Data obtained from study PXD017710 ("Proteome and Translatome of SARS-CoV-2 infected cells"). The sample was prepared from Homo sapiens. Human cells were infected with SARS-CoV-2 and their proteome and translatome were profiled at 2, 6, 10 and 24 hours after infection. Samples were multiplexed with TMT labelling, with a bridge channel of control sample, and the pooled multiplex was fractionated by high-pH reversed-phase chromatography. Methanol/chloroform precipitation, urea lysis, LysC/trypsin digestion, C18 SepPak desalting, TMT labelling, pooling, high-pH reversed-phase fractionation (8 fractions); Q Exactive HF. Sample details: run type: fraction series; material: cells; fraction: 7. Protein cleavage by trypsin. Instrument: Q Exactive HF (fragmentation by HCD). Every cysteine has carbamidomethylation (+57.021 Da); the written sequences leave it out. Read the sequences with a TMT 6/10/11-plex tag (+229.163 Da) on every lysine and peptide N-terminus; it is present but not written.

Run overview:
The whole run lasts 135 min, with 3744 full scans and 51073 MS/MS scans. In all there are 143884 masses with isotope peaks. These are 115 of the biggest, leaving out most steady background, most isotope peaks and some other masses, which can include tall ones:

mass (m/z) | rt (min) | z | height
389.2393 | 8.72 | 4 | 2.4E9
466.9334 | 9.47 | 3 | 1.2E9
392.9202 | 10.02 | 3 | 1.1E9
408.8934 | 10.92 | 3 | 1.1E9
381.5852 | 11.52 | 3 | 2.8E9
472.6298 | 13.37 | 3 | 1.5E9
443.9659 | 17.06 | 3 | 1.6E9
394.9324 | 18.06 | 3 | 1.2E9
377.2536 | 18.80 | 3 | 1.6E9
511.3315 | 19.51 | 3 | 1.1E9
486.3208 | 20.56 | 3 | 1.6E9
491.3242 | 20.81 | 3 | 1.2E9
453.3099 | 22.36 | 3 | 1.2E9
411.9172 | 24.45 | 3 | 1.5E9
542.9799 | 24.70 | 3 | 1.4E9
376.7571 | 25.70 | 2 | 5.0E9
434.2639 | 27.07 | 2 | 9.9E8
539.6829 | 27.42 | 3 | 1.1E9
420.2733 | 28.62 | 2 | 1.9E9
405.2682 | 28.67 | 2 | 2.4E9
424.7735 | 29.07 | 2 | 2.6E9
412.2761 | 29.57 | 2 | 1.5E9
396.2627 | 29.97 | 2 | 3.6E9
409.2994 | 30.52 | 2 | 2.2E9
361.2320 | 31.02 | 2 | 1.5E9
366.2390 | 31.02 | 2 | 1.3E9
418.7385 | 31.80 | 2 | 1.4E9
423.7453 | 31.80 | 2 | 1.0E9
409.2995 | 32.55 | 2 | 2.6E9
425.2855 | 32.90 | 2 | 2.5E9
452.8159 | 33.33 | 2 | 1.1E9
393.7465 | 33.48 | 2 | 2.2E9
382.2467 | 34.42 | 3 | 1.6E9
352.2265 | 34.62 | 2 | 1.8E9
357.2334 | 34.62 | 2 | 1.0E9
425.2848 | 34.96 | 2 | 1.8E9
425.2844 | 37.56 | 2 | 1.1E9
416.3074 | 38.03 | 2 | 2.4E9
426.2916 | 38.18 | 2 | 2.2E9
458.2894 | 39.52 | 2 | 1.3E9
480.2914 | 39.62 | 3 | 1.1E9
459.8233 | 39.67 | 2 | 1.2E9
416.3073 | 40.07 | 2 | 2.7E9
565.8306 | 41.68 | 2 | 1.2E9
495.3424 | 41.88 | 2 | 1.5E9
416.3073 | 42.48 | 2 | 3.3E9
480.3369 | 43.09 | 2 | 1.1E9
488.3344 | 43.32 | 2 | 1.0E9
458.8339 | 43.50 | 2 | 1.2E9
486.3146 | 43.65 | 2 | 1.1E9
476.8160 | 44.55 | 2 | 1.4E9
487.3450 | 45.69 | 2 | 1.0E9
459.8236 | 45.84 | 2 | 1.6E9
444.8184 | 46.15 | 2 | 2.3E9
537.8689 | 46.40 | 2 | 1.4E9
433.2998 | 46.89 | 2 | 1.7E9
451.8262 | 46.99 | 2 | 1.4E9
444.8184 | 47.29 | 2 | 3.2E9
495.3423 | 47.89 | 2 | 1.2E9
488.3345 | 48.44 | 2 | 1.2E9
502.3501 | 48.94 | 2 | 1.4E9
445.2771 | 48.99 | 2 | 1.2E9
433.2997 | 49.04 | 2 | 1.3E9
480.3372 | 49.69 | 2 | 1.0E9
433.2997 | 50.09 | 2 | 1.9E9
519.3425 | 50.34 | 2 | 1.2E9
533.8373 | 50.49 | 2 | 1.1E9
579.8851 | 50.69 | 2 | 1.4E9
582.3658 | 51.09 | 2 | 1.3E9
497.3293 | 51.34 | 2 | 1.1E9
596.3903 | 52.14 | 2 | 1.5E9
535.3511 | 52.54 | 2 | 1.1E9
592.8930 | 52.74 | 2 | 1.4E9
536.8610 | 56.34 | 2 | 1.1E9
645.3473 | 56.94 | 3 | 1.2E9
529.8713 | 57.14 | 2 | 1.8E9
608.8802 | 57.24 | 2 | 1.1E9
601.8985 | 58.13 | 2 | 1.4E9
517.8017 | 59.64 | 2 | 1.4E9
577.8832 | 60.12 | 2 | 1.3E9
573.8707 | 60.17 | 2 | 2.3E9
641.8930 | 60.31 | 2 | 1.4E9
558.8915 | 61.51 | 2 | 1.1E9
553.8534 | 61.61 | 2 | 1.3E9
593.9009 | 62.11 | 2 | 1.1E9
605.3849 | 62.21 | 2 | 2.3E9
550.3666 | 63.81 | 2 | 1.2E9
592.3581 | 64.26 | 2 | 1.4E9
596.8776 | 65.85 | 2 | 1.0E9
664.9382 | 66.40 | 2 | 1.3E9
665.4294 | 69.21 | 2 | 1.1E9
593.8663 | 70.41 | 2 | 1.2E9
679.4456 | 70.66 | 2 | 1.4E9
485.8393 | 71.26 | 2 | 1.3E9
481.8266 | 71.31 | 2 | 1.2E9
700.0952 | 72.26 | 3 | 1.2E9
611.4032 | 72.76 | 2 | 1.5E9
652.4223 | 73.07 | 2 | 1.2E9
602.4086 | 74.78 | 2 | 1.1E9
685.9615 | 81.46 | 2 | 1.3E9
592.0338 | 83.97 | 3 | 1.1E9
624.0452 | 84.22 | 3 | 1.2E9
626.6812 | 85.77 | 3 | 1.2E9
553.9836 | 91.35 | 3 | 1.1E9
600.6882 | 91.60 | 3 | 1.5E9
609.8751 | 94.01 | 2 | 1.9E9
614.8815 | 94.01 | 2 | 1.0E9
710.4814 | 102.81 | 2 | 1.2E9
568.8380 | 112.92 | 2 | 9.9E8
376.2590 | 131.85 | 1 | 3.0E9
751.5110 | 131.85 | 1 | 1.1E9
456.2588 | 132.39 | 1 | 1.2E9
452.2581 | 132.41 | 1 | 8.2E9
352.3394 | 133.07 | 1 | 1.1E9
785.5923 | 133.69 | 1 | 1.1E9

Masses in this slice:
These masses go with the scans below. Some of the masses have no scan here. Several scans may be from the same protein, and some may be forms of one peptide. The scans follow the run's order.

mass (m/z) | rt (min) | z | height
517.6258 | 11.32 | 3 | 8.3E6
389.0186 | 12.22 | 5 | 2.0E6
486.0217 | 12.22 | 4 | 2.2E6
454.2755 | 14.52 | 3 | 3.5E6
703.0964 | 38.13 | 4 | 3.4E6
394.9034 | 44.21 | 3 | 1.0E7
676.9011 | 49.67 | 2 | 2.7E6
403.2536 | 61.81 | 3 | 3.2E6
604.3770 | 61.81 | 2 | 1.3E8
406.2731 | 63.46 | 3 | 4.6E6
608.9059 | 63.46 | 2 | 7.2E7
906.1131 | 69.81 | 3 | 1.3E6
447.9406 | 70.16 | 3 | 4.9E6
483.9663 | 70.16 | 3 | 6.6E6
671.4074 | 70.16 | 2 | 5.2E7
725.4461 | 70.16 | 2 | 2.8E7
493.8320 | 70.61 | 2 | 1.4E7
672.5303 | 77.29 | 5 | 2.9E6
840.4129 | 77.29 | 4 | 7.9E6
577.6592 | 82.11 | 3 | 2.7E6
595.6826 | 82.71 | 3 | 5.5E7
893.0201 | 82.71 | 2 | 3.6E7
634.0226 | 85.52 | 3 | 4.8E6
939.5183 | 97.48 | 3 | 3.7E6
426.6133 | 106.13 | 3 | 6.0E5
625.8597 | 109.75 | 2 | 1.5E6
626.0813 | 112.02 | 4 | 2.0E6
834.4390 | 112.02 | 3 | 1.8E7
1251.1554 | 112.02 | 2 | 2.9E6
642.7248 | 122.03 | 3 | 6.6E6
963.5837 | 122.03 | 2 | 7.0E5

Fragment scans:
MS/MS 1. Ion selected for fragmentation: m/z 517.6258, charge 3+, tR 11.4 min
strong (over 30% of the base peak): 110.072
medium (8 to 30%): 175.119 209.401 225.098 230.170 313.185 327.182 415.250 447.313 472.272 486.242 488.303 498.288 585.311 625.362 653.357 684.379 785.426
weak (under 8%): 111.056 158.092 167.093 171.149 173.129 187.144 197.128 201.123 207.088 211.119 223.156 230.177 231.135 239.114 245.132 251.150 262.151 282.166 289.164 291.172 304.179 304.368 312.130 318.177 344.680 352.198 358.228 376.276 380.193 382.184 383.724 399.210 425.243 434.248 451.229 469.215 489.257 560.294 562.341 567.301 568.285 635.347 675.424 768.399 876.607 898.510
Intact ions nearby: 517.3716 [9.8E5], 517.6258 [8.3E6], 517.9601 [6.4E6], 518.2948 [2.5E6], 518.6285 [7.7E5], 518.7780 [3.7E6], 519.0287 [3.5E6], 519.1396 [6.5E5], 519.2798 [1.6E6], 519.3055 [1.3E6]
Peak annotations: 175.12 (y1 +R), 262.15 (y2 +S), 399.21 (y3 +H), 486.24 (y4 +S), 585.31 (y5 +V), 684.38 (y6 +V), 785.43 (y7 +T), 898.51 (y8 +I), 358.23 (b1 +Q), 415.25 (b2 +G), 653.36 (b4 +TH), 327.18 (b4^2), 383.72 (b5^2 +I), 434.25 (b6^2 +T), 158.09 (y1-17), 382.18 (y3-17), 469.22 (y4-17), 567.30 (y5-18), 568.29 (y5-17), 768.40 (y7-17), 560.29 (y10-17^2), 498.29 (b3-18), 635.35 (b4-18), 318.18 (b4-18^2), 425.24 (b6-18^2), 488.30 (a3), 625.36 (a4), 173.13 (int. TV-28), 201.12 (int. TV), 207.09 (int. SH-18), 211.12 (int. TH-28), 223.16 (int. HI-28), 225.10 (int. SH), 239.11 (int. TH), 251.15 (int. HI), 312.13 (int. SHS), 352.20 (int. THI), 110.07 (immonium H), 230.17 (cleaved tag)
Top candidate: QGTHITVVSHSR (99%)

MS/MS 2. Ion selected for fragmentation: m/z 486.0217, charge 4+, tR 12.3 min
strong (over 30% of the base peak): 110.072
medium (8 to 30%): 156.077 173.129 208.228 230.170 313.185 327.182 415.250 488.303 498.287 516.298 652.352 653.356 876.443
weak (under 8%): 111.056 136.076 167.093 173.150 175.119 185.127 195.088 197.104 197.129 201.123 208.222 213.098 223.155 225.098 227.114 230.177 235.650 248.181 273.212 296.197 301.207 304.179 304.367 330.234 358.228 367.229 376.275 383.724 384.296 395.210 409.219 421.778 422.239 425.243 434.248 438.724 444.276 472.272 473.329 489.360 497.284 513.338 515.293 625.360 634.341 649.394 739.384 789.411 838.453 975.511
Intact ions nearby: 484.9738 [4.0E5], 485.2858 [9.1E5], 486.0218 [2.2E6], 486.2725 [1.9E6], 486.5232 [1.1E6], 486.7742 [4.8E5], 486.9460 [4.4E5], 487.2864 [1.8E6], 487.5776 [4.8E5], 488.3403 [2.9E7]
Compared with scan 1, the neutral mass is about 390.20 Da heavier. Recurring here: scan 1's b1, b2, b4, b4^2, b5^2 and b6^2. Shifted by that mass: scan 1's y2 to 652.35 (y6 here), y3 to 789.41 (y7 here), y4 to 876.44 (y8 here), y5 to 975.51 (y9 here).
Peak annotations: 156.08 (y1 +H), 213.10 (y2 +G), 409.22 (y4 +PV), 652.35 (y6 +SR), 789.41 (y7 +H), 395.21 (y7^2), 876.44 (y8 +S), 438.72 (y8^2), 975.51 (y9 +V), 358.23 (b1 +Q), 415.25 (b2 +G), 516.30 (b3 +T), 653.36 (b4 +H), 327.18 (b4^2), 383.72 (b5^2 +I), 434.25 (b6^2 +T), 195.09 (y2-18), 634.34 (y6-18), 498.29 (b3-18), 425.24 (b6-18^2), 330.23 (a1), 488.30 (a3), 625.36 (a4), 173.13 (int. TV-28), 197.10 (int. SH-28), 197.13 (int. PV), 201.12 (int. TV), 225.10 (int. SH), 110.07 (immonium H), 230.17 (cleaved tag)
Top candidate: QGTHITVVSHSRPVGH (99%)

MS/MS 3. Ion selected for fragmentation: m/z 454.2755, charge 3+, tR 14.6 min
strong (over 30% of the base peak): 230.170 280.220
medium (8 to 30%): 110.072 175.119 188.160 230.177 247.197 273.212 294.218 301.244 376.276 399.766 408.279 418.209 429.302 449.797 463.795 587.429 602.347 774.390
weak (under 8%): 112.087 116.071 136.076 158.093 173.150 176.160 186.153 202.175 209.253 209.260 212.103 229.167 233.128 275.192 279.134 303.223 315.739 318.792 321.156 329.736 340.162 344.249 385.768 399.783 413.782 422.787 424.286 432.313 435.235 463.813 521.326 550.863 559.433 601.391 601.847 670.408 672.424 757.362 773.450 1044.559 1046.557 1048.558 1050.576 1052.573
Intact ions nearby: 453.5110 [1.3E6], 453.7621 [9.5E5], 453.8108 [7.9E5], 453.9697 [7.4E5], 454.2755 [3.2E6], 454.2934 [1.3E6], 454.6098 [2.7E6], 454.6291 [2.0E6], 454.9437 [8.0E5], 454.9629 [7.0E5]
Peak annotations: 175.12 (y1 +R), 435.24 (y3 +PY), 774.39 (y6 +PNQ), 587.43 (b1 +K), 294.22 (b1^2), 399.77 (b3^2 +PN), 463.80 (b4^2 +Q), 158.09 (y1-17), 321.16 (y2-17), 418.21 (y3-17), 757.36 (y6-17), 559.43 (a1), 340.16 (int. PNQ), 112.09 (immonium R-17), 136.08 (immonium Y), 230.17 (cleaved tag)
Top candidate: KPNQPYR (90%)

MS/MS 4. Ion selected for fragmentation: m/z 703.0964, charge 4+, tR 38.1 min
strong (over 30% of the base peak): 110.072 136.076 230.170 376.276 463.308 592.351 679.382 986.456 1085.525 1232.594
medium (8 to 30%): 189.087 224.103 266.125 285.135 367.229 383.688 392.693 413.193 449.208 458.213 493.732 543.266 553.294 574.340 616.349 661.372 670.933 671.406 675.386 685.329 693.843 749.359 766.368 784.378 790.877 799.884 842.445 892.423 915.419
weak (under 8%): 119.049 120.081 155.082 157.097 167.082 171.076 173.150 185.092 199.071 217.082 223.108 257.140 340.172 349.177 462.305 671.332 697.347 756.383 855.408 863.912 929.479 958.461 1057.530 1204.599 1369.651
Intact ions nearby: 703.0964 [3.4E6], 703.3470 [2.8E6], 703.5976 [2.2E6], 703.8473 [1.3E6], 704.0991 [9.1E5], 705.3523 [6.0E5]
Peak annotations: 376.28 (y1 +K), 463.31 (y2 +S), 592.35 (y3 +E), 679.38 (y4 +S), 842.45 (y5 +Y), 929.48 (y6 +S), 367.23 (b1 +H), 553.29 (b3 +GE), 697.35 (b5 +SG), 349.18 (b5^2), 784.38 (b6 +S), 392.69 (b6^2), 915.42 (b7 +M), 458.21 (b7^2), 986.46 (b8 +A), 493.73 (b8^2), 1085.53 (b9 +V), 543.27 (b9^2), 1232.59 (b10 +F), 1369.65 (b11 +H), 685.33 (b11^2), 749.36 (b12^2 +Q), 799.88 (b13^2 +T), 863.91 (b14^2 +Q), 892.42 (b15^2 +G), 574.34 (y3-18), 661.37 (y4-18), 340.17 (b5-18^2), 766.37 (b6-18), 383.69 (b6-18^2), 449.21 (b7-18^2), 790.88 (b13-18^2), 756.38 (a6), 958.46 (a8), 1057.53 (a9), 1204.60 (a10), 155.08 (int. GP), 157.10 (int. PS-28), 167.08 (int. PS-18), 185.09 (int. PS), 189.09 (int. ES-28), 199.07 (int. ES-18), 217.08 (int. ES), 257.14 (int. FH-28), 266.13 (int. HQ), 285.14 (int. FH), 413.19 (int. FHQ), 110.07 (immonium H), 120.08 (immonium F), 136.08 (immonium Y), 230.17 (cleaved tag)
Top candidate: HGESGSMAVFHQTQGPSYSESK (99%)

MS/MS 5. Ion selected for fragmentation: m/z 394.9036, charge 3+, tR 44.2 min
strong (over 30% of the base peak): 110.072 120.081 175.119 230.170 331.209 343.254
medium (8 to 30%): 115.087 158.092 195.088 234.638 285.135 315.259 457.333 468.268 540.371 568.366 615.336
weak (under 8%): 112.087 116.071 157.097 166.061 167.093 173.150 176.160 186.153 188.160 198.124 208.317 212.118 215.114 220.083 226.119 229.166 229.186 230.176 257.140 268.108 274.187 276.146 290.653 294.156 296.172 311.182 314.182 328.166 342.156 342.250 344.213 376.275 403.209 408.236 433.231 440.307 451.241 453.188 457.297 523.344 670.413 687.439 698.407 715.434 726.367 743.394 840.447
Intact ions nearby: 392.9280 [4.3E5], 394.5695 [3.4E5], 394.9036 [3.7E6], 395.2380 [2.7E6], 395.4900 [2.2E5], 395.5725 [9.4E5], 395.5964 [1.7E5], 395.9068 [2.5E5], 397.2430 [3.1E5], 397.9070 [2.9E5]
Peak annotations: 175.12 (y1 +R), 274.19 (y2 +V), 331.21 (y3 +G), 468.27 (y4 +H), 234.64 (y4^2), 615.34 (y5 +F), 743.39 (y6 +Q), 840.45 (y7 +P), 343.25 (b1 +L), 440.31 (b2 +P), 568.37 (b3 +Q), 715.43 (b4 +F), 158.09 (y1-17), 314.18 (y3-17), 451.24 (y4-17), 726.37 (y6-17), 698.41 (b4-17), 315.26 (a1), 540.37 (a3), 687.44 (a4), 157.10 (int. GV), 167.09 (int. HG-28), 195.09 (int. HG), 198.12 (int. PQ-28), 226.12 (int. PQ), 257.14 (int. FH-28), 285.14 (int. FH), 294.16 (int. HGV), 342.16 (int. FHG), 110.07 (immonium H), 112.09 (immonium R-17), 120.08 (immonium F), 230.17 (cleaved tag)
Top candidate: LPQFHGVR (99%)

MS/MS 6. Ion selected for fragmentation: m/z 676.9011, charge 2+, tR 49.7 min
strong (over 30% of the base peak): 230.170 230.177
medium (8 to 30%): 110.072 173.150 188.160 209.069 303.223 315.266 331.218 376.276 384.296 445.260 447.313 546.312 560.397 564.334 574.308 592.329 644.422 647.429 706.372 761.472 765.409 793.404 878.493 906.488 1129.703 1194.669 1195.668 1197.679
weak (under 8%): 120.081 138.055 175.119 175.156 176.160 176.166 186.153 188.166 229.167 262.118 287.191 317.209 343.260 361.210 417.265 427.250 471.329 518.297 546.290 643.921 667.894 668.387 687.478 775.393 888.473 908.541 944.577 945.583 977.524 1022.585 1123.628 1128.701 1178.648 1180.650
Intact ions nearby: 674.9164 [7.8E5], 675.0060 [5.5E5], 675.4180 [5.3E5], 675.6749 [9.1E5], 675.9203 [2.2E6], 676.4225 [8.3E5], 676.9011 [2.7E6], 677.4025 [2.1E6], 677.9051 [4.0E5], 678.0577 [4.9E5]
Peak annotations: 376.28 (y1 +K), 447.31 (y2 +A), 560.40 (y3 +I), 647.43 (y4 +S), 761.47 (y5 +N), 908.54 (y6 +F), 1022.59 (y7 +N), 331.22 (b1 +T), 445.26 (b2 +N), 592.33 (b3 +F), 706.37 (b4 +N), 793.40 (b5 +S), 906.49 (b6 +I), 977.52 (b7 +A), 427.25 (b2-18), 775.39 (b5-18), 888.47 (b6-18), 303.22 (a1), 417.27 (a2), 564.33 (a3), 765.41 (a5), 878.49 (a6), 667.89 (precursor-18^2), 668.39 (precursor-17^2), 262.12 (int. NF), 120.08 (immonium F), 230.17 (cleaved tag)
Top candidate: TNFNSIAK (99%)

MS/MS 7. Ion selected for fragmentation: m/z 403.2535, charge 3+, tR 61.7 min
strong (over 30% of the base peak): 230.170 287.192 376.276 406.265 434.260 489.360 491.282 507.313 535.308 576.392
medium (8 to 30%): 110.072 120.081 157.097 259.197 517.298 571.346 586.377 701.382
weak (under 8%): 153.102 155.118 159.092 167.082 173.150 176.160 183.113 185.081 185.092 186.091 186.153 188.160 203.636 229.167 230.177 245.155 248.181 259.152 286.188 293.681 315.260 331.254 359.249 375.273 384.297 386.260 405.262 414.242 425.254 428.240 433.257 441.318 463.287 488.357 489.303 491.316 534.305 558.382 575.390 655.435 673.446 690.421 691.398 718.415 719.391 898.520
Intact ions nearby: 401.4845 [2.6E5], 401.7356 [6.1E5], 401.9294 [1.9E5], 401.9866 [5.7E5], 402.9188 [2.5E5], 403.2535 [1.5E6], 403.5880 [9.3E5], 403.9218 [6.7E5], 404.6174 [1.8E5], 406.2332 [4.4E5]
Peak annotations: 376.28 (y1 +K), 489.36 (y2 +L), 576.39 (y3 +S), 673.45 (y4 +P), 287.19 (b1 +G), 434.26 (b2 +F), 535.31 (b3 +T), 719.39 (b5 +PS), 359.25 (y1-17), 558.38 (y3-18), 655.44 (y4-18), 517.30 (b3-18), 701.38 (b5-18), 259.20 (a1), 406.27 (a2), 507.31 (a3), 691.40 (a5), 157.10 (int. PS-28), 167.08 (int. PS-18), 185.09 (int. PS), 120.08 (immonium F), 230.17 (cleaved tag)
Top candidate: GFTPSLK (99%)

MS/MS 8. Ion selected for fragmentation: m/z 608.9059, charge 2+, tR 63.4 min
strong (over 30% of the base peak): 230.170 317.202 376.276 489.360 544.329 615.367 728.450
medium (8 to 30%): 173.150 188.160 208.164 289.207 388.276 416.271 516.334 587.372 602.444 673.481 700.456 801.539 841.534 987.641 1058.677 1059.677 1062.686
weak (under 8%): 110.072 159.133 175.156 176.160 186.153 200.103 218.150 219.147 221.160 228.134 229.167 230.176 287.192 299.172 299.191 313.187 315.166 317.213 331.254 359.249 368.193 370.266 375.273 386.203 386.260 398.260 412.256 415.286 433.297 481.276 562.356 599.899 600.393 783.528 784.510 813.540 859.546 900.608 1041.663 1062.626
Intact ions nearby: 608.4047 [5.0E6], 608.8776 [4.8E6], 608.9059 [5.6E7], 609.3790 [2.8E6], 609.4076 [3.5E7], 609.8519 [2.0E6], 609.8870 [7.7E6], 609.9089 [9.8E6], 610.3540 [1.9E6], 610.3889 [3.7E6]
Peak annotations: 376.28 (y1 +K), 489.36 (y2 +I), 602.44 (y3 +L), 673.48 (y4 +A), 801.54 (y5 +Q), 900.61 (y6 +V), 317.20 (b1 +S), 416.27 (b2 +V), 544.33 (b3 +Q), 615.37 (b4 +A), 728.45 (b5 +L), 841.53 (b6 +I), 359.25 (y1-17), 784.51 (y5-17), 398.26 (b2-18), 289.21 (a1), 388.28 (a2), 516.33 (a3), 587.37 (a4), 700.46 (a5), 813.54 (a6), 599.90 (precursor-18^2), 600.39 (precursor-17^2), 200.10 (int. QA), 228.13 (int. VQ), 299.17 (int. VQA), 313.19 (int. QAL), 412.26 (int. VQAL), 230.17 (cleaved tag)
Top candidate: SVQALIK (99%)

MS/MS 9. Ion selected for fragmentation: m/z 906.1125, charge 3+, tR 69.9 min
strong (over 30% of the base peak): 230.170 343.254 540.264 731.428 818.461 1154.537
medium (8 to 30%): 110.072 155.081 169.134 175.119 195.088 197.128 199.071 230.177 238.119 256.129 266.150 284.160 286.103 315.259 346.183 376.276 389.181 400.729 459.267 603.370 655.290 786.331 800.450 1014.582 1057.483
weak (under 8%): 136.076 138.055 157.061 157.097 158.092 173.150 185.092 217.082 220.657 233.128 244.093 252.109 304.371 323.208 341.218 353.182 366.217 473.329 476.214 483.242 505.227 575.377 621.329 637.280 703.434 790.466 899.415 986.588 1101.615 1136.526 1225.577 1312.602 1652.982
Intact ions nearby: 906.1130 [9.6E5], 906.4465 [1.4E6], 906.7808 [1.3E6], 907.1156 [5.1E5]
Peak annotations: 175.12 (y1 +R), 346.18 (y4 +GGG), 483.24 (y5 +H), 540.26 (y6 +G), 655.29 (y7 +N(deam)), 786.33 (y8 +M), 899.42 (y9 +I), 1057.48 (y11 +GT), 1154.54 (y12 +P), 1225.58 (y13 +A), 1312.60 (y14 +S), 343.25 (b1 +I), 603.37 (b3 +PY), 731.43 (b4 +Q), 818.46 (b5 +S), 1014.58 (b7 +PV), 1101.62 (b8 +S), 158.09 (y1-17), 1136.53 (y12-18), 800.45 (b5-18), 315.26 (a1), 575.38 (a3), 703.43 (a4), 790.47 (a5), 986.59 (a7), 155.08 (int. PG), 157.10 (int. SP-28), 169.13 (int. PV-28), 185.09 (int. SP), 195.09 (int. GH), 197.13 (int. PV), 199.07 (int. SE-18), 217.08 (int. SE), 238.12 (int. SAP-18), 252.11 (int. GHG), 256.13 (int. SAP), 266.15 (int. SPV-18), 284.16 (int. SPV), 389.18 (int. PYQ), 476.21 (int. PYQS), 110.07 (immonium H), 136.08 (immonium Y), 230.17 (cleaved tag)
Top candidate: IPYQSPVSSSESAPGTIMN(deam)GHGGGR (99%)

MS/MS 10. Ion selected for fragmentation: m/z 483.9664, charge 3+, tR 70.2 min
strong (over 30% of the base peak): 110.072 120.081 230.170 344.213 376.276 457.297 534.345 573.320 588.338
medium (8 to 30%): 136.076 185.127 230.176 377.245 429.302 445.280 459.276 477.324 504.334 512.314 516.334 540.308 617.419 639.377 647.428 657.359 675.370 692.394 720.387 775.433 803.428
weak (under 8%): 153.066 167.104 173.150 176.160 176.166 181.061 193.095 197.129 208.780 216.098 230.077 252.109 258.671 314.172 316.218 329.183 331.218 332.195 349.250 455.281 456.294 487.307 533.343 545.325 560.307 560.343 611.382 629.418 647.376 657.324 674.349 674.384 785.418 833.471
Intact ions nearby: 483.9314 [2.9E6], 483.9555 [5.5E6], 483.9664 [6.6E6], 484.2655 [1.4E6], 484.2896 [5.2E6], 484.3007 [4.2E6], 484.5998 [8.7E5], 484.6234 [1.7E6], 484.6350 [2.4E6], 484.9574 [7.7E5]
Peak annotations: 376.28 (y1 +K), 504.33 (y2 +Q), 617.42 (y3 +I), 560.34 (y7^2), 331.22 (b1 +T), 459.28 (b2 +Q), 573.32 (b3 +N), 720.39 (b4 +F), 833.47 (b5 +L), 487.31 (y2-17), 545.33 (a3), 692.39 (a4), 120.08 (immonium F), 230.17 (cleaved tag)
Top candidate: TQNFLIQK (99%)
Likely also present: NLMSQLGTK, 3+, precursor 483.96. Ions: 457.30 (b2), 477.32 (y2), 534.35 (y3), 588.34 (b3), 647.43 (y4), 675.37 (b4), 803.43 (b5)

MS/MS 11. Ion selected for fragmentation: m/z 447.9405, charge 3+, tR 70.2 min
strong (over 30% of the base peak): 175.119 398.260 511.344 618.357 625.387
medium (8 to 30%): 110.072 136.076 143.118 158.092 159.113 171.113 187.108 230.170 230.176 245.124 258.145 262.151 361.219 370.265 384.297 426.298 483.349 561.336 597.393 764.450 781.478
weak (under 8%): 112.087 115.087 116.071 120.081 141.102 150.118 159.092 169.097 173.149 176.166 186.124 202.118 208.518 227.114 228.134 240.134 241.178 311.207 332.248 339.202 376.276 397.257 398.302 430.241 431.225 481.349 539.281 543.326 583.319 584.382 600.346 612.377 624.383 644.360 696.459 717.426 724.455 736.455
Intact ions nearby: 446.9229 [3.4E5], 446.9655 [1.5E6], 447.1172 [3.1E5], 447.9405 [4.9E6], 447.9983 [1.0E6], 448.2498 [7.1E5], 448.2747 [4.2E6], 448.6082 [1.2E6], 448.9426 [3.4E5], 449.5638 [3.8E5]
Peak annotations: 175.12 (y1 +R), 262.15 (y2 +S), 361.22 (y3 +V), 561.34 (y5 +LS), 618.36 (y6 +G), 717.43 (y7 +V), 339.20 (y10^3 +AIN), 398.26 (b2 +PA), 511.34 (b3 +I), 625.39 (b4 +N), 724.46 (b5 +V), 781.48 (b6 +G), 158.09 (y1-17), 245.12 (y2-17), 430.24 (y4-18), 431.23 (y4-17), 543.33 (y5-18), 600.35 (y6-18), 764.45 (b6-17), 370.27 (a2), 483.35 (a3), 597.39 (a4), 696.46 (a5), 143.12 (int. GL-28), 159.11 (int. SV-28), 169.10 (int. SV-18), 171.11 (int. GL), 187.11 (int. SV), 228.13 (int. IN), 240.13 (int. GLS-18), 258.15 (int. GLS), 112.09 (immonium R-17), 230.17 (cleaved tag)
Top candidate: PAINVGLSVSR (99%)

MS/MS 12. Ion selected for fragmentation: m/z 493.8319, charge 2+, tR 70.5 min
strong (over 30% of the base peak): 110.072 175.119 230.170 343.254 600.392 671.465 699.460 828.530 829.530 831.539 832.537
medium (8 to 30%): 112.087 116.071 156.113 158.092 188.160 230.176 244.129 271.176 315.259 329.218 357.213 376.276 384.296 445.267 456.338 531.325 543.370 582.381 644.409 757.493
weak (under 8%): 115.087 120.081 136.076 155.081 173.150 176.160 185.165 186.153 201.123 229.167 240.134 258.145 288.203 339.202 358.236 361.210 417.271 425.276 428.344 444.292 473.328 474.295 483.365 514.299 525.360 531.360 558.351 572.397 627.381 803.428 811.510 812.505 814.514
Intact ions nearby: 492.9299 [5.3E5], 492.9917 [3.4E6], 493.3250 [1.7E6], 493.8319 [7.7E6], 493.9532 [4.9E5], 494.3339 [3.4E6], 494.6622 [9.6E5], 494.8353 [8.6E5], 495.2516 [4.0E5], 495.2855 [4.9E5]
Peak annotations: 175.12 (y1 +R), 288.20 (y2 +I), 444.29 (y4 +GV), 531.33 (y5 +S), 644.41 (y6 +L), 343.25 (b1 +I), 456.34 (b2 +L), 543.37 (b3 +S), 600.39 (b4 +G), 699.46 (b5 +V), 158.09 (y1-17), 271.18 (y2-17), 514.30 (y5-17), 627.38 (y6-17), 525.36 (b3-18), 582.38 (b4-18), 315.26 (a1), 428.34 (a2), 572.40 (a4), 671.47 (a5), 201.12 (int. LS), 240.13 (int. LSG-18), 244.13 (int. SGV), 258.15 (int. LSG), 357.21 (int. LSGV), 112.09 (immonium R-17), 230.17 (cleaved tag)
Top candidate: ILSGVIR (99%)

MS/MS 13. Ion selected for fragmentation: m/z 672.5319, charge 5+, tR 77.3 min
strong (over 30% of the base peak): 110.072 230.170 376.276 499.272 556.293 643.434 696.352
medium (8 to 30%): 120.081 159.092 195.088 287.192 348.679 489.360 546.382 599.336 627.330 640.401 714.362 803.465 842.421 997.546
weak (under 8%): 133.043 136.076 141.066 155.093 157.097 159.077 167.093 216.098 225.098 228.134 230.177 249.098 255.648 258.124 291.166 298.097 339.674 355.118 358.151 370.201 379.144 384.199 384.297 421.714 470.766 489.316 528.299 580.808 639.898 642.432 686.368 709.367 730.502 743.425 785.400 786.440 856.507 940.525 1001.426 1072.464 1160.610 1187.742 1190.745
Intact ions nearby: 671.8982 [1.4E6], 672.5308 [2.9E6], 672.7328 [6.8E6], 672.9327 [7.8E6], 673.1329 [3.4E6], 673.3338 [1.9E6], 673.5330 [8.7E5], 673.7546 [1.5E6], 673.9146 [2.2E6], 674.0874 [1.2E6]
Peak annotations: 376.28 (y1 +K), 489.36 (y2 +L), 546.38 (y3 +G), 643.43 (y4 +P), 803.47 (y5 +C), 940.53 (y6 +H), 470.77 (y6^2), 997.55 (y7 +G), 1160.61 (y8 +Y), 580.81 (y8^2), 709.37 (y10^2 +AW), 287.19 (b1 +G), 499.27 (b3 +PN(deam)), 556.29 (b4 +G), 627.33 (b5 +A), 714.36 (b6 +S), 785.40 (b7 +A), 842.42 (b8 +G), 786.44 (y5-17), 696.35 (b6-18), 528.30 (a4), 599.34 (a5), 686.37 (a6), 141.07 (int. AS-18), 157.10 (int. GV), 159.08 (int. AS), 167.09 (int. GH-28), 195.09 (int. GH), 216.10 (int. SQ), 225.10 (int. HS), 228.13 (int. AGV), 258.12 (int. AW), 298.10 (int. HC), 355.12 (int. GHC), 358.15 (int. YGH), 379.14 (int. CFA), 110.07 (immonium H), 120.08 (immonium F), 133.04 (immonium C(cam)), 136.08 (immonium Y), 159.09 (immonium W), 230.17 (cleaved tag)
Top candidate: GPN(deam)GASAGVAAQHSQCFAAWYGHCPGLK (98%)

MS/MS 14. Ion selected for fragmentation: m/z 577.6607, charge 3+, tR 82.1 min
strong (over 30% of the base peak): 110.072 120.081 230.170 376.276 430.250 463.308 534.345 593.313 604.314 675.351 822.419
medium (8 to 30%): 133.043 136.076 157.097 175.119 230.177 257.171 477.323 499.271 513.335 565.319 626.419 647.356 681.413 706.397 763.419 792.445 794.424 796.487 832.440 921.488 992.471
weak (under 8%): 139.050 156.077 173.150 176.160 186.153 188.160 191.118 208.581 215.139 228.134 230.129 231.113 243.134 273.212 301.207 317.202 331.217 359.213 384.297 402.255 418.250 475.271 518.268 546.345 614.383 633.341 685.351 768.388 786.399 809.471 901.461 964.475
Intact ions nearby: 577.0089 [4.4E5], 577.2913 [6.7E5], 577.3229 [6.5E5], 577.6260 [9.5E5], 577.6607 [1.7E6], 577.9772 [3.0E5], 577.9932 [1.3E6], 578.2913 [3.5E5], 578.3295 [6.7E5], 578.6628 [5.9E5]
Peak annotations: 376.28 (y1 +K), 513.34 (y2 +H), 257.17 (y2^2), 626.42 (y3 +L), 301.21 (b1 +A), 430.25 (b2 +E), 593.31 (b3 +Y), 706.40 (b4 +L), 763.42 (b5 +G), 832.44 (b6 +S(-h2o)), 992.47 (b7 +C), 273.21 (a1), 402.26 (a2), 565.32 (a3), 964.48 (a7), 110.07 (immonium H), 133.04 (immonium C(cam)), 136.08 (immonium Y), 230.17 (cleaved tag)
Top candidate: AEYLGS(-h2o)CLLHK (90%)
Likely also present: STGEAFVQFASK, 3+, precursor 577.32. Ions: 418.25 (b2), 463.31 (y2), 475.27 (b3), 534.35 (y3), 604.31 (b4), 675.35 (b5), 681.41 (y4), 809.47 (y5), 822.42 (b6), 921.49 (b7)

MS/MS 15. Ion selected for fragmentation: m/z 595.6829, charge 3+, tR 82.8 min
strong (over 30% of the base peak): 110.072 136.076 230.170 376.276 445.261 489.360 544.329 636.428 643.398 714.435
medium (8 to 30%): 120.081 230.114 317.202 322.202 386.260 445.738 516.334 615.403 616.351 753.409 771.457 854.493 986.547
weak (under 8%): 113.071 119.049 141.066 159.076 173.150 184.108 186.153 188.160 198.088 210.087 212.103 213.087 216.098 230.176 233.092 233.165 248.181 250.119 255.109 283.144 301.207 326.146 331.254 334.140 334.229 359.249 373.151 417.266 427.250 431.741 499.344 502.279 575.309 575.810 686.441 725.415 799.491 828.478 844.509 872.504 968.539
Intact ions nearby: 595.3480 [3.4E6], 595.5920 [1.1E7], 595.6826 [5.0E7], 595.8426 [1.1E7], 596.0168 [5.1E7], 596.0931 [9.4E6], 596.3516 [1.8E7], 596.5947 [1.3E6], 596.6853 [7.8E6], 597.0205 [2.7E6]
Peak annotations: 376.28 (y1 +K), 489.36 (y2 +I), 636.43 (y3 +F), 799.49 (y4 +Y), 317.20 (b1 +S), 445.26 (b2 +Q), 544.33 (b3 +V), 643.40 (b4 +V), 714.44 (b5 +A), 771.46 (b6 +G), 872.50 (b7 +T), 986.55 (b8 +N), 359.25 (y1-17), 427.25 (b2-18), 854.49 (b7-18), 968.54 (b8-18), 417.27 (a2), 516.33 (a3), 615.40 (a4), 686.44 (a5), 844.51 (a7), 141.07 (int. GT-18), 159.08 (int. GT), 198.09 (int. TN-18), 212.10 (int. AGT-18), 216.10 (int. TN), 230.11 (int. AGT), 120.08 (immonium F), 136.08 (immonium Y), 230.17 (cleaved tag)
Top candidate: SQVVAGTNYFIK (99%)

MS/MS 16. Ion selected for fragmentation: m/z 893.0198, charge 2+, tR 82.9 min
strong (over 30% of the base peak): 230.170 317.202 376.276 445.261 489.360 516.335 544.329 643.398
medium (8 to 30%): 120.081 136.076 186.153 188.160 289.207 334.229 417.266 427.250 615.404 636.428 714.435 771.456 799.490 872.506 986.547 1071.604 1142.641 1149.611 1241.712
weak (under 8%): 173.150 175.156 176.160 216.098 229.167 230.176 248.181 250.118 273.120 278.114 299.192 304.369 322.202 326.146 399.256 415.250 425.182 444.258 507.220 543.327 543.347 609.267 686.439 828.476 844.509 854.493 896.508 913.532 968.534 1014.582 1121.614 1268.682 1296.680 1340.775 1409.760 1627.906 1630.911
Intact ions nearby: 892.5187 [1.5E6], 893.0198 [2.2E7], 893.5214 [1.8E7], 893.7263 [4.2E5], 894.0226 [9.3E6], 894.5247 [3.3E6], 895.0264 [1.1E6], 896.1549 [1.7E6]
Same neutral mass as scan 15, in a different charge state and at about the same time. Recurring here: scan 15's b5, b6, b7, b8, y1, y2, y3 and y4.
Peak annotations: 376.28 (y1 +K), 489.36 (y2 +I), 636.43 (y3 +F), 799.49 (y4 +Y), 913.53 (y5 +N), 1014.58 (y6 +T), 1071.60 (y7 +G), 1142.64 (y8 +A), 1241.71 (y9 +V), 1340.78 (y10 +V), 317.20 (b1 +S), 445.26 (b2 +Q), 544.33 (b3 +V), 643.40 (b4 +V), 714.44 (b5 +A), 771.46 (b6 +G), 872.51 (b7 +T), 986.55 (b8 +N), 1149.61 (b9 +Y), 1296.68 (b10 +F), 1409.76 (b11 +I), 896.51 (y5-17), 427.25 (b2-18), 854.49 (b7-18), 968.53 (b8-18), 289.21 (a1), 417.27 (a2), 516.34 (a3), 615.40 (a4), 686.44 (a5), 844.51 (a7), 1121.61 (a9), 1268.68 (a10), 216.10 (int. TN), 250.12 (int. NY-28), 273.12 (int. GTN), 278.11 (int. NY), 425.18 (int. NYF), 120.08 (immonium F), 136.08 (immonium Y), 230.17 (cleaved tag)
Top candidate: SQVVAGTNYFIK (99%)

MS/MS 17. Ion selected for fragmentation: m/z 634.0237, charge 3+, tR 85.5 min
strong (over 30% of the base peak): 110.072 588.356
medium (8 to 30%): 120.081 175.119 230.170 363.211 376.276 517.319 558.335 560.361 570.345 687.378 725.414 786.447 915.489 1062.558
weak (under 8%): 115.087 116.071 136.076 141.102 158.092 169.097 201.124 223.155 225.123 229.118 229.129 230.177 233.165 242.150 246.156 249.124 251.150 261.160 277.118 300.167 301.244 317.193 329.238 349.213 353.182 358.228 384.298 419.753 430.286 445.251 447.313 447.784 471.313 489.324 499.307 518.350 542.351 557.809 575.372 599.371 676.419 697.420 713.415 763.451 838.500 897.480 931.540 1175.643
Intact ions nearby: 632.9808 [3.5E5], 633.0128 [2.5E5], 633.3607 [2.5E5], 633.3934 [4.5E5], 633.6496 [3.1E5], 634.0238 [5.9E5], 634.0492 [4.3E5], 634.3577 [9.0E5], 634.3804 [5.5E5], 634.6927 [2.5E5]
Peak annotations: 175.12 (y1 +R), 246.16 (y2 +A), 317.19 (y3 +A), 445.25 (y4 +Q), 558.34 (y5 +L), 687.38 (y6 +E), 786.45 (y7 +V), 915.49 (y8 +E), 1062.56 (y9 +F), 1175.64 (y10 +L), 329.24 (b1 +V), 430.29 (b2 +T), 517.32 (b3 +S), 588.36 (b4 +A), 725.41 (b5 +H), 363.21 (b5^2), 838.50 (b6 +L), 419.75 (b6^2), 557.81 (b8^2 +FE), 158.09 (y1-17), 229.13 (y2-17), 300.17 (y3-17), 897.48 (y8-18), 499.31 (b3-18), 570.35 (b4-18), 301.24 (a1), 489.32 (a3), 560.36 (a4), 697.42 (a5), 201.12 (int. EV-28), 223.16 (int. HL-28), 229.12 (int. EV), 233.17 (int. LF-28), 242.15 (int. LQ), 249.12 (int. FE-28), 251.15 (int. HL), 261.16 (int. LF), 277.12 (int. FE), 110.07 (immonium H), 120.08 (immonium F), 230.17 (cleaved tag)
Top candidate: VTSAHLFEVELQAAR (99%)

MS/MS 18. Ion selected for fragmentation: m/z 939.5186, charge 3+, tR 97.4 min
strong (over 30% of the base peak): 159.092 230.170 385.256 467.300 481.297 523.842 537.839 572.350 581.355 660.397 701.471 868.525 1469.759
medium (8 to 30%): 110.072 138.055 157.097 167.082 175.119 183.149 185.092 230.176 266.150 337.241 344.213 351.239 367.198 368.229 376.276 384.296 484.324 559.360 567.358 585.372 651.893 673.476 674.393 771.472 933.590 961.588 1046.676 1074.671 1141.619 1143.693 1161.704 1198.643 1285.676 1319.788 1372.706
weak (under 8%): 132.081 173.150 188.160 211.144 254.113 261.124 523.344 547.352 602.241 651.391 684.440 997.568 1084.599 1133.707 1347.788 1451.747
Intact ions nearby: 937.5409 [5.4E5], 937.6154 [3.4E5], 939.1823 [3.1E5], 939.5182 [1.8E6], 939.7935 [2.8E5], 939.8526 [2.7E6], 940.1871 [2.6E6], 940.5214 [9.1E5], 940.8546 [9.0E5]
Peak annotations: 175.12 (y1 +R), 385.26 (y3 +PL), 484.32 (y4 +V), 585.37 (y5 +T), 684.44 (y6 +V), 771.47 (y7 +S), 868.53 (y8 +P), 997.57 (y9 +E), 1084.60 (y10 +S), 1141.62 (y11 +G), 1198.64 (y12 +G), 1285.68 (y13 +S), 1372.71 (y14 +S), 1469.76 (y15 +P), 344.21 (b1 +N), 701.47 (b2 +K), 351.24 (b2^2), 961.59 (b4 +PY), 481.30 (b4^2), 1074.67 (b5 +I), 537.84 (b5^2), 1161.70 (b6 +S), 581.36 (b6^2), 1347.79 (b7 +W), 674.39 (b7^2), 368.23 (y3-17), 467.30 (y4-17), 567.36 (y5-18), 1451.75 (y15-18), 1143.69 (b6-18), 572.35 (b6-18^2), 673.48 (a2), 933.59 (a4), 1046.68 (a5), 1133.71 (a6), 1319.79 (a7), 157.10 (int. PS-28), 167.08 (int. PS-18), 183.15 (int. PL-28), 185.09 (int. PS), 211.14 (int. PL), 261.12 (int. PY), 159.09 (immonium W), 230.17 (cleaved tag)
Top candidate: NKPYISWPSSGGSEPSVTVPLR (99%)

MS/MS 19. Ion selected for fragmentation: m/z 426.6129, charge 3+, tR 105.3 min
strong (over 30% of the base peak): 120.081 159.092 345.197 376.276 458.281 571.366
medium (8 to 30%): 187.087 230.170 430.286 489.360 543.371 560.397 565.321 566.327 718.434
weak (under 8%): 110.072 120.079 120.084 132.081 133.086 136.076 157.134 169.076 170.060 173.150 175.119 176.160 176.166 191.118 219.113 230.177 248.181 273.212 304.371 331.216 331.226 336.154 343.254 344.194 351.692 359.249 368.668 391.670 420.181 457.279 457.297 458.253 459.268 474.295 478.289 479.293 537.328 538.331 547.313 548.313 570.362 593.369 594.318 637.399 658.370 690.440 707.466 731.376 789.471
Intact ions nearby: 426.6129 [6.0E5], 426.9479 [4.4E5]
Peak annotations: 376.28 (y1 +K), 489.36 (y2 +I), 560.40 (y3 +A), 707.47 (y4 +F), 345.20 (b1 +D), 458.28 (b2 +I), 571.37 (b3 +I), 718.43 (b4 +F), 789.47 (b5 +A), 359.25 (y1-17), 690.44 (y4-17), 430.29 (a2), 543.37 (a3), 191.12 (int. FA-28), 219.11 (int. FA), 120.08 (immonium F), 230.17 (cleaved tag)
Top candidate: DIIFAIK (80%); alternatively DLIFALK (20%)
The sequence fits with Ile and with Leu.

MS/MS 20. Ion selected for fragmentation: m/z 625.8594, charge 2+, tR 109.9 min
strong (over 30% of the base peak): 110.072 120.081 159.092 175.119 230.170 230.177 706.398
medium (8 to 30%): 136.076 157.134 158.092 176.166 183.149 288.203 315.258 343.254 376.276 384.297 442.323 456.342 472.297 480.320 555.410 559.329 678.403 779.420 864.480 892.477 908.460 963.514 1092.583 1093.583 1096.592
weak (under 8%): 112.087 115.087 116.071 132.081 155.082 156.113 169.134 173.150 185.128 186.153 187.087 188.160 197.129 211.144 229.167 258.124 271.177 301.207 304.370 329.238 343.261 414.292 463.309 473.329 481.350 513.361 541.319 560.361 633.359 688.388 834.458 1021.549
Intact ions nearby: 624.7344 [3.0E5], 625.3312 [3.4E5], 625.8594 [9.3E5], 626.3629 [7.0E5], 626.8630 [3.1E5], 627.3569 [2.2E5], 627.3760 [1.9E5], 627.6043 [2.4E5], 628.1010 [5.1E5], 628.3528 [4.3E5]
Peak annotations: 175.12 (y1 +R), 288.20 (y2 +L), 779.42 (y6), 908.46 (y7 +E), 343.25 (b1 +L), 472.30 (b2 +E), 559.33 (b3 +S), 706.40 (b4 +F), 892.48 (b5 +W), 963.51 (b6 +A), 158.09 (y1-17), 271.18 (y2-17), 541.32 (b3-18), 688.39 (b4-18), 315.26 (a1), 678.40 (a4), 864.48 (a5), 112.09 (immonium R-17), 120.08 (immonium F), 159.09 (immonium W), 230.17 (cleaved tag)
Top candidate: LESFWALR (99%)

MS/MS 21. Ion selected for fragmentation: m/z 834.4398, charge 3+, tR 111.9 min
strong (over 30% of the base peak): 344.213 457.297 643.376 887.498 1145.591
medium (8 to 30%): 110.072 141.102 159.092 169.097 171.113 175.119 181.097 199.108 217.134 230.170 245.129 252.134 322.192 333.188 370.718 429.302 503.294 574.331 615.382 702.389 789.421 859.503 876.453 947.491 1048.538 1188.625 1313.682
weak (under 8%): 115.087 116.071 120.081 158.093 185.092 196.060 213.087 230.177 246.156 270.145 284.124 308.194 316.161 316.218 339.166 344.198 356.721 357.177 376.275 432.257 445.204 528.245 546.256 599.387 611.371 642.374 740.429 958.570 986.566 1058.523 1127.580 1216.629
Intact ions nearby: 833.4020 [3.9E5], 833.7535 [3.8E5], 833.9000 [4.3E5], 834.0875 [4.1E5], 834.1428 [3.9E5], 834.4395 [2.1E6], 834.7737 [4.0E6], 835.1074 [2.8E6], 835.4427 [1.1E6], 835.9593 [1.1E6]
Peak annotations: 175.12 (y1 +R), 246.16 (y2 +A), 333.19 (y3 +S), 432.26 (y4 +V), 503.29 (y5 +A), 574.33 (y6 +A), 702.39 (y7 +Q), 789.42 (y8 +S), 876.45 (y9 +S), 947.49 (y10 +A), 1048.54 (y11 +T), 1145.59 (y12 +P), 1216.63 (y13 +A), 1313.68 (y14 +P), 344.21 (b1 +N), 457.30 (b2 +L), 643.38 (b3 +W), 740.43 (b4 +P), 887.50 (b5 +F), 986.57 (b6 +V), 1188.63 (b8 +SD), 158.09 (y1-17), 316.16 (y3-17), 1127.58 (y12-18), 316.22 (a1), 429.30 (a2), 615.38 (a3), 859.50 (a5), 958.57 (a6), 141.10 (int. PA-28), 169.10 (int. PA), 171.11 (int. AV), 181.10 (int. PT-18), 185.09 (int. DP-28), 199.11 (int. PT), 213.09 (int. DP), 217.13 (int. PF-28), 245.13 (int. PF), 252.13 (int. APT-18), 270.15 (int. APT), 284.12 (int. DPA), 344.20 (int. PFV), 357.18 (int. PTAS), 546.26 (int. PFVSD), 120.08 (immonium F), 159.09 (immonium W), 230.17 (cleaved tag)
Top candidate: NLWPFVSDPAPTASSQAAVSAR (99%)

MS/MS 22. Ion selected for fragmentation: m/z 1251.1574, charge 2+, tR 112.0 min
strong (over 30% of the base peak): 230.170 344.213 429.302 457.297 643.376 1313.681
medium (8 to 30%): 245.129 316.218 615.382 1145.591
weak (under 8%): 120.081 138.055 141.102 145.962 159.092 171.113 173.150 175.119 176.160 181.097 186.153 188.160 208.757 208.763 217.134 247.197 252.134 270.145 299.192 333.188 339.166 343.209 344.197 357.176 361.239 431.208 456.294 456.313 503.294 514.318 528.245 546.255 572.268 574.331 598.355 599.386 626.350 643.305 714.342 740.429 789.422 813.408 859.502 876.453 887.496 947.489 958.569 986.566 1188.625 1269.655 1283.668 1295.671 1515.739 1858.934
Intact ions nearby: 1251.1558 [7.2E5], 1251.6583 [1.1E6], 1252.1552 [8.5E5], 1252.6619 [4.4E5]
The same neutral mass as scan 21, at another charge and at about the same time. Shared peaks include that scan's y3, y5, y6, y8, y9, y10, y12 and y14.
Peak annotations: 175.12 (y1 +R), 333.19 (y3 +SA), 503.29 (y5 +AV), 574.33 (y6 +A), 789.42 (y8 +SQ), 876.45 (y9 +S), 947.49 (y10 +A), 1145.59 (y12 +PT), 1313.68 (y14 +PA), 1515.74 (y16 +SD), 1858.93 (y19 +PFV), 344.21 (b1 +N), 457.30 (b2 +L), 643.38 (b3 +W), 740.43 (b4 +P), 887.50 (b5 +F), 986.57 (b6 +V), 1188.63 (b8 +SD), 1295.67 (y14-18), 626.35 (b3-17), 316.22 (a1), 429.30 (a2), 615.38 (a3), 859.50 (a5), 958.57 (a6), 171.11 (int. AV), 217.13 (int. PF-28), 245.13 (int. PF), 252.13 (int. APT-18), 270.15 (int. APT), 344.20 (int. PFV), 357.18 (int. PTAS), 431.21 (int. WPF), 546.26 (int. PFVSD), 572.27 (int. PTASSQ), 643.31 (int. PFVSDP), 120.08 (immonium F), 159.09 (immonium W), 230.17 (cleaved tag)
Top candidate: NLWPFVSDPAPTASSQAAVSAR (99%)

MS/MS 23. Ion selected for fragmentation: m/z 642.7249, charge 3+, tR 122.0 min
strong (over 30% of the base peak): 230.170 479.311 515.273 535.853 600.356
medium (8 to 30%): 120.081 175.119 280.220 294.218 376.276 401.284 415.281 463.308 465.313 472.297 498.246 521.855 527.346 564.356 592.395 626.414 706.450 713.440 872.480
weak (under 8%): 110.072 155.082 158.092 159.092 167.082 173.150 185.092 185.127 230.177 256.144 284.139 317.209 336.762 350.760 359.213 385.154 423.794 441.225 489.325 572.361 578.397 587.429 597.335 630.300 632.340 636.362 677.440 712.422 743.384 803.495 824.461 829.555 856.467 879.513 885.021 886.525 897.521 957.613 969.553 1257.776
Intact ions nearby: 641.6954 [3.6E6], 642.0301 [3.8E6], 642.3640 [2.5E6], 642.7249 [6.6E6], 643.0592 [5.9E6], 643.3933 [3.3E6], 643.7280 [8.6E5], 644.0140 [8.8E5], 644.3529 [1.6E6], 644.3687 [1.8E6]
Peak annotations: 175.12 (y1 +R), 515.27 (y4 +GPW), 630.30 (y5 +D), 743.38 (y6 +L), 856.47 (y7 +L), 969.55 (y8 +L), 587.43 (b1 +K), 294.22 (b1^2), 350.76 (b2^2 +L), 829.56 (b3 +E), 415.28 (b3^2), 957.61 (b4 +Q), 479.31 (b4^2), 535.85 (b5^2 +L), 592.40 (b6^2 +L), 706.45 (b8^2 +LD), 158.09 (y1-17), 441.23 (y3-17), 498.25 (y4-17), 155.08 (int. GP), 256.14 (int. PW-28), 284.14 (int. PW), 159.09 (immonium W), 230.17 (cleaved tag)
Top candidate: KLEQLLLDGPWR (99%)
Likely also present: ELQLPSMSMLTSK, 3+, precursor 641.70. Ions: 376.28 (y1), 463.31 (y2), 472.30 (b2), 564.36 (y3), 600.36 (b3), 677.44 (y4), 713.44 (b4), 897.52 (b6)

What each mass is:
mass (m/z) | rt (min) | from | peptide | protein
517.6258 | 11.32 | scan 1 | QGTHITVVSHSR | PDHB
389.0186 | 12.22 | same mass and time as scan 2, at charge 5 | QGTHITVVSHSRPVGH | PDHB
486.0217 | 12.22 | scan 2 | QGTHITVVSHSRPVGH | PDHB
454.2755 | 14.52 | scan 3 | KPNQPYR | ACSL5
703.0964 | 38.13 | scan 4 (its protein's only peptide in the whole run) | HGESGSMAVFHQTQGPSYSESK | PVR (rests on one peptide)
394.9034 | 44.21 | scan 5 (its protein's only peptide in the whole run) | LPQFHGVR | ORMDL2 (rests on one peptide)
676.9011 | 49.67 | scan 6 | TNFNSIAK | ABHD11
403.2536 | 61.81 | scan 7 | GFTPSLK | ACSL5
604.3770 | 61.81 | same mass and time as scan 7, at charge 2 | GFTPSLK | ACSL5
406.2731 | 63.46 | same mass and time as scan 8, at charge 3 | SVQALIK | STXBP2
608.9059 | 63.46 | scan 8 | SVQALIK | STXBP2
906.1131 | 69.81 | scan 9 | IPYQSPVSSSESAPGTIMN(deam)GHGGGR | UBAP2
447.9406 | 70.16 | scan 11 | PAINVGLSVSR | ATP5F1A
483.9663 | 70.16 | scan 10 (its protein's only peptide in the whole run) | TQNFLIQK | BCL10 (rests on one peptide)
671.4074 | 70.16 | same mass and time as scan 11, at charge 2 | PAINVGLSVSR | ATP5F1A
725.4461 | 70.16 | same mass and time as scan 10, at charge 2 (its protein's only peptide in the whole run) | TQNFLIQK | BCL10 (rests on one peptide)
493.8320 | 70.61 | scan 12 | ILSGVIR | STXBP2
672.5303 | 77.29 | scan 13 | GPN(deam)GASAGVAAQHSQCFAAWYGHCPGLK | PDHB
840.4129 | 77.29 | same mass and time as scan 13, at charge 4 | GPN(deam)GASAGVAAQHSQCFAAWYGHCPGLK | PDHB
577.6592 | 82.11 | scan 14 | AEYLGS(-h2o)CLLHK | ACSL5
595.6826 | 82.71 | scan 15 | SQVVAGTNYFIK | CSTB
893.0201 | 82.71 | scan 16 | SQVVAGTNYFIK | CSTB
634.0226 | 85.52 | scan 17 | VTSAHLFEVELQAAR | STK11IP
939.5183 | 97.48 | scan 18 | NKPYISWPSSGGSEPSVTVPLR | CDC42BPB
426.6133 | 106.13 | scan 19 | DIIFAIK (I or L uncertain) | PDHB (or a close relative)
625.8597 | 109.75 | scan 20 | LESFWALR | STK11IP
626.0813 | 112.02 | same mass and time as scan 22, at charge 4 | NLWPFVSDPAPTASSQAAVSAR | STXBP2
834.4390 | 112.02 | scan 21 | NLWPFVSDPAPTASSQAAVSAR | STXBP2
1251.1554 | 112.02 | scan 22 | NLWPFVSDPAPTASSQAAVSAR | STXBP2
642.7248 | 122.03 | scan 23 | KLEQLLLDGPWR | CDC42BPB
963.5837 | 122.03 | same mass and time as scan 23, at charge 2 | KLEQLLLDGPWR | CDC42BPB

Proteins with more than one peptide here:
- Scans 1, 2, 13 and 19: 4 peptides of Pyruvate dehydrogenase E1 component subunit beta, mitochondrial (PDHB, P11177). These scans cover residues 146-173, 233-248 and 348-354 of its 359 residues. 1 of the peptides could also come from a close relative.
- Scans 3, 7 and 14: 3 peptides of Long-chain-fatty-acid--CoA ligase 5 (ACSL5, Q9ULC5). These scans cover residues 98-104, 115-125 and 201-207 of its 683 residues.
- Scans 8, 12, 21 and 22: 3 peptides of Syntaxin-binding protein 2 (STXBP2, Q15833). These scans cover residues 14-20, 83-89 and 494-515 of its 593 residues.
- Scans 17 and 20: 2 peptides of Serine/threonine-protein kinase 11-interacting protein (STK11IP, Q8N1F8). These scans cover residues 561-575 and 1043-1050 of its 1088 residues.
- Scans 18 and 23: 2 peptides of Serine/threonine-protein kinase MRCK beta (CDC42BPB, Q9Y5S2). These scans cover residues 9-20 and 1635-1656 of its 1711 residues.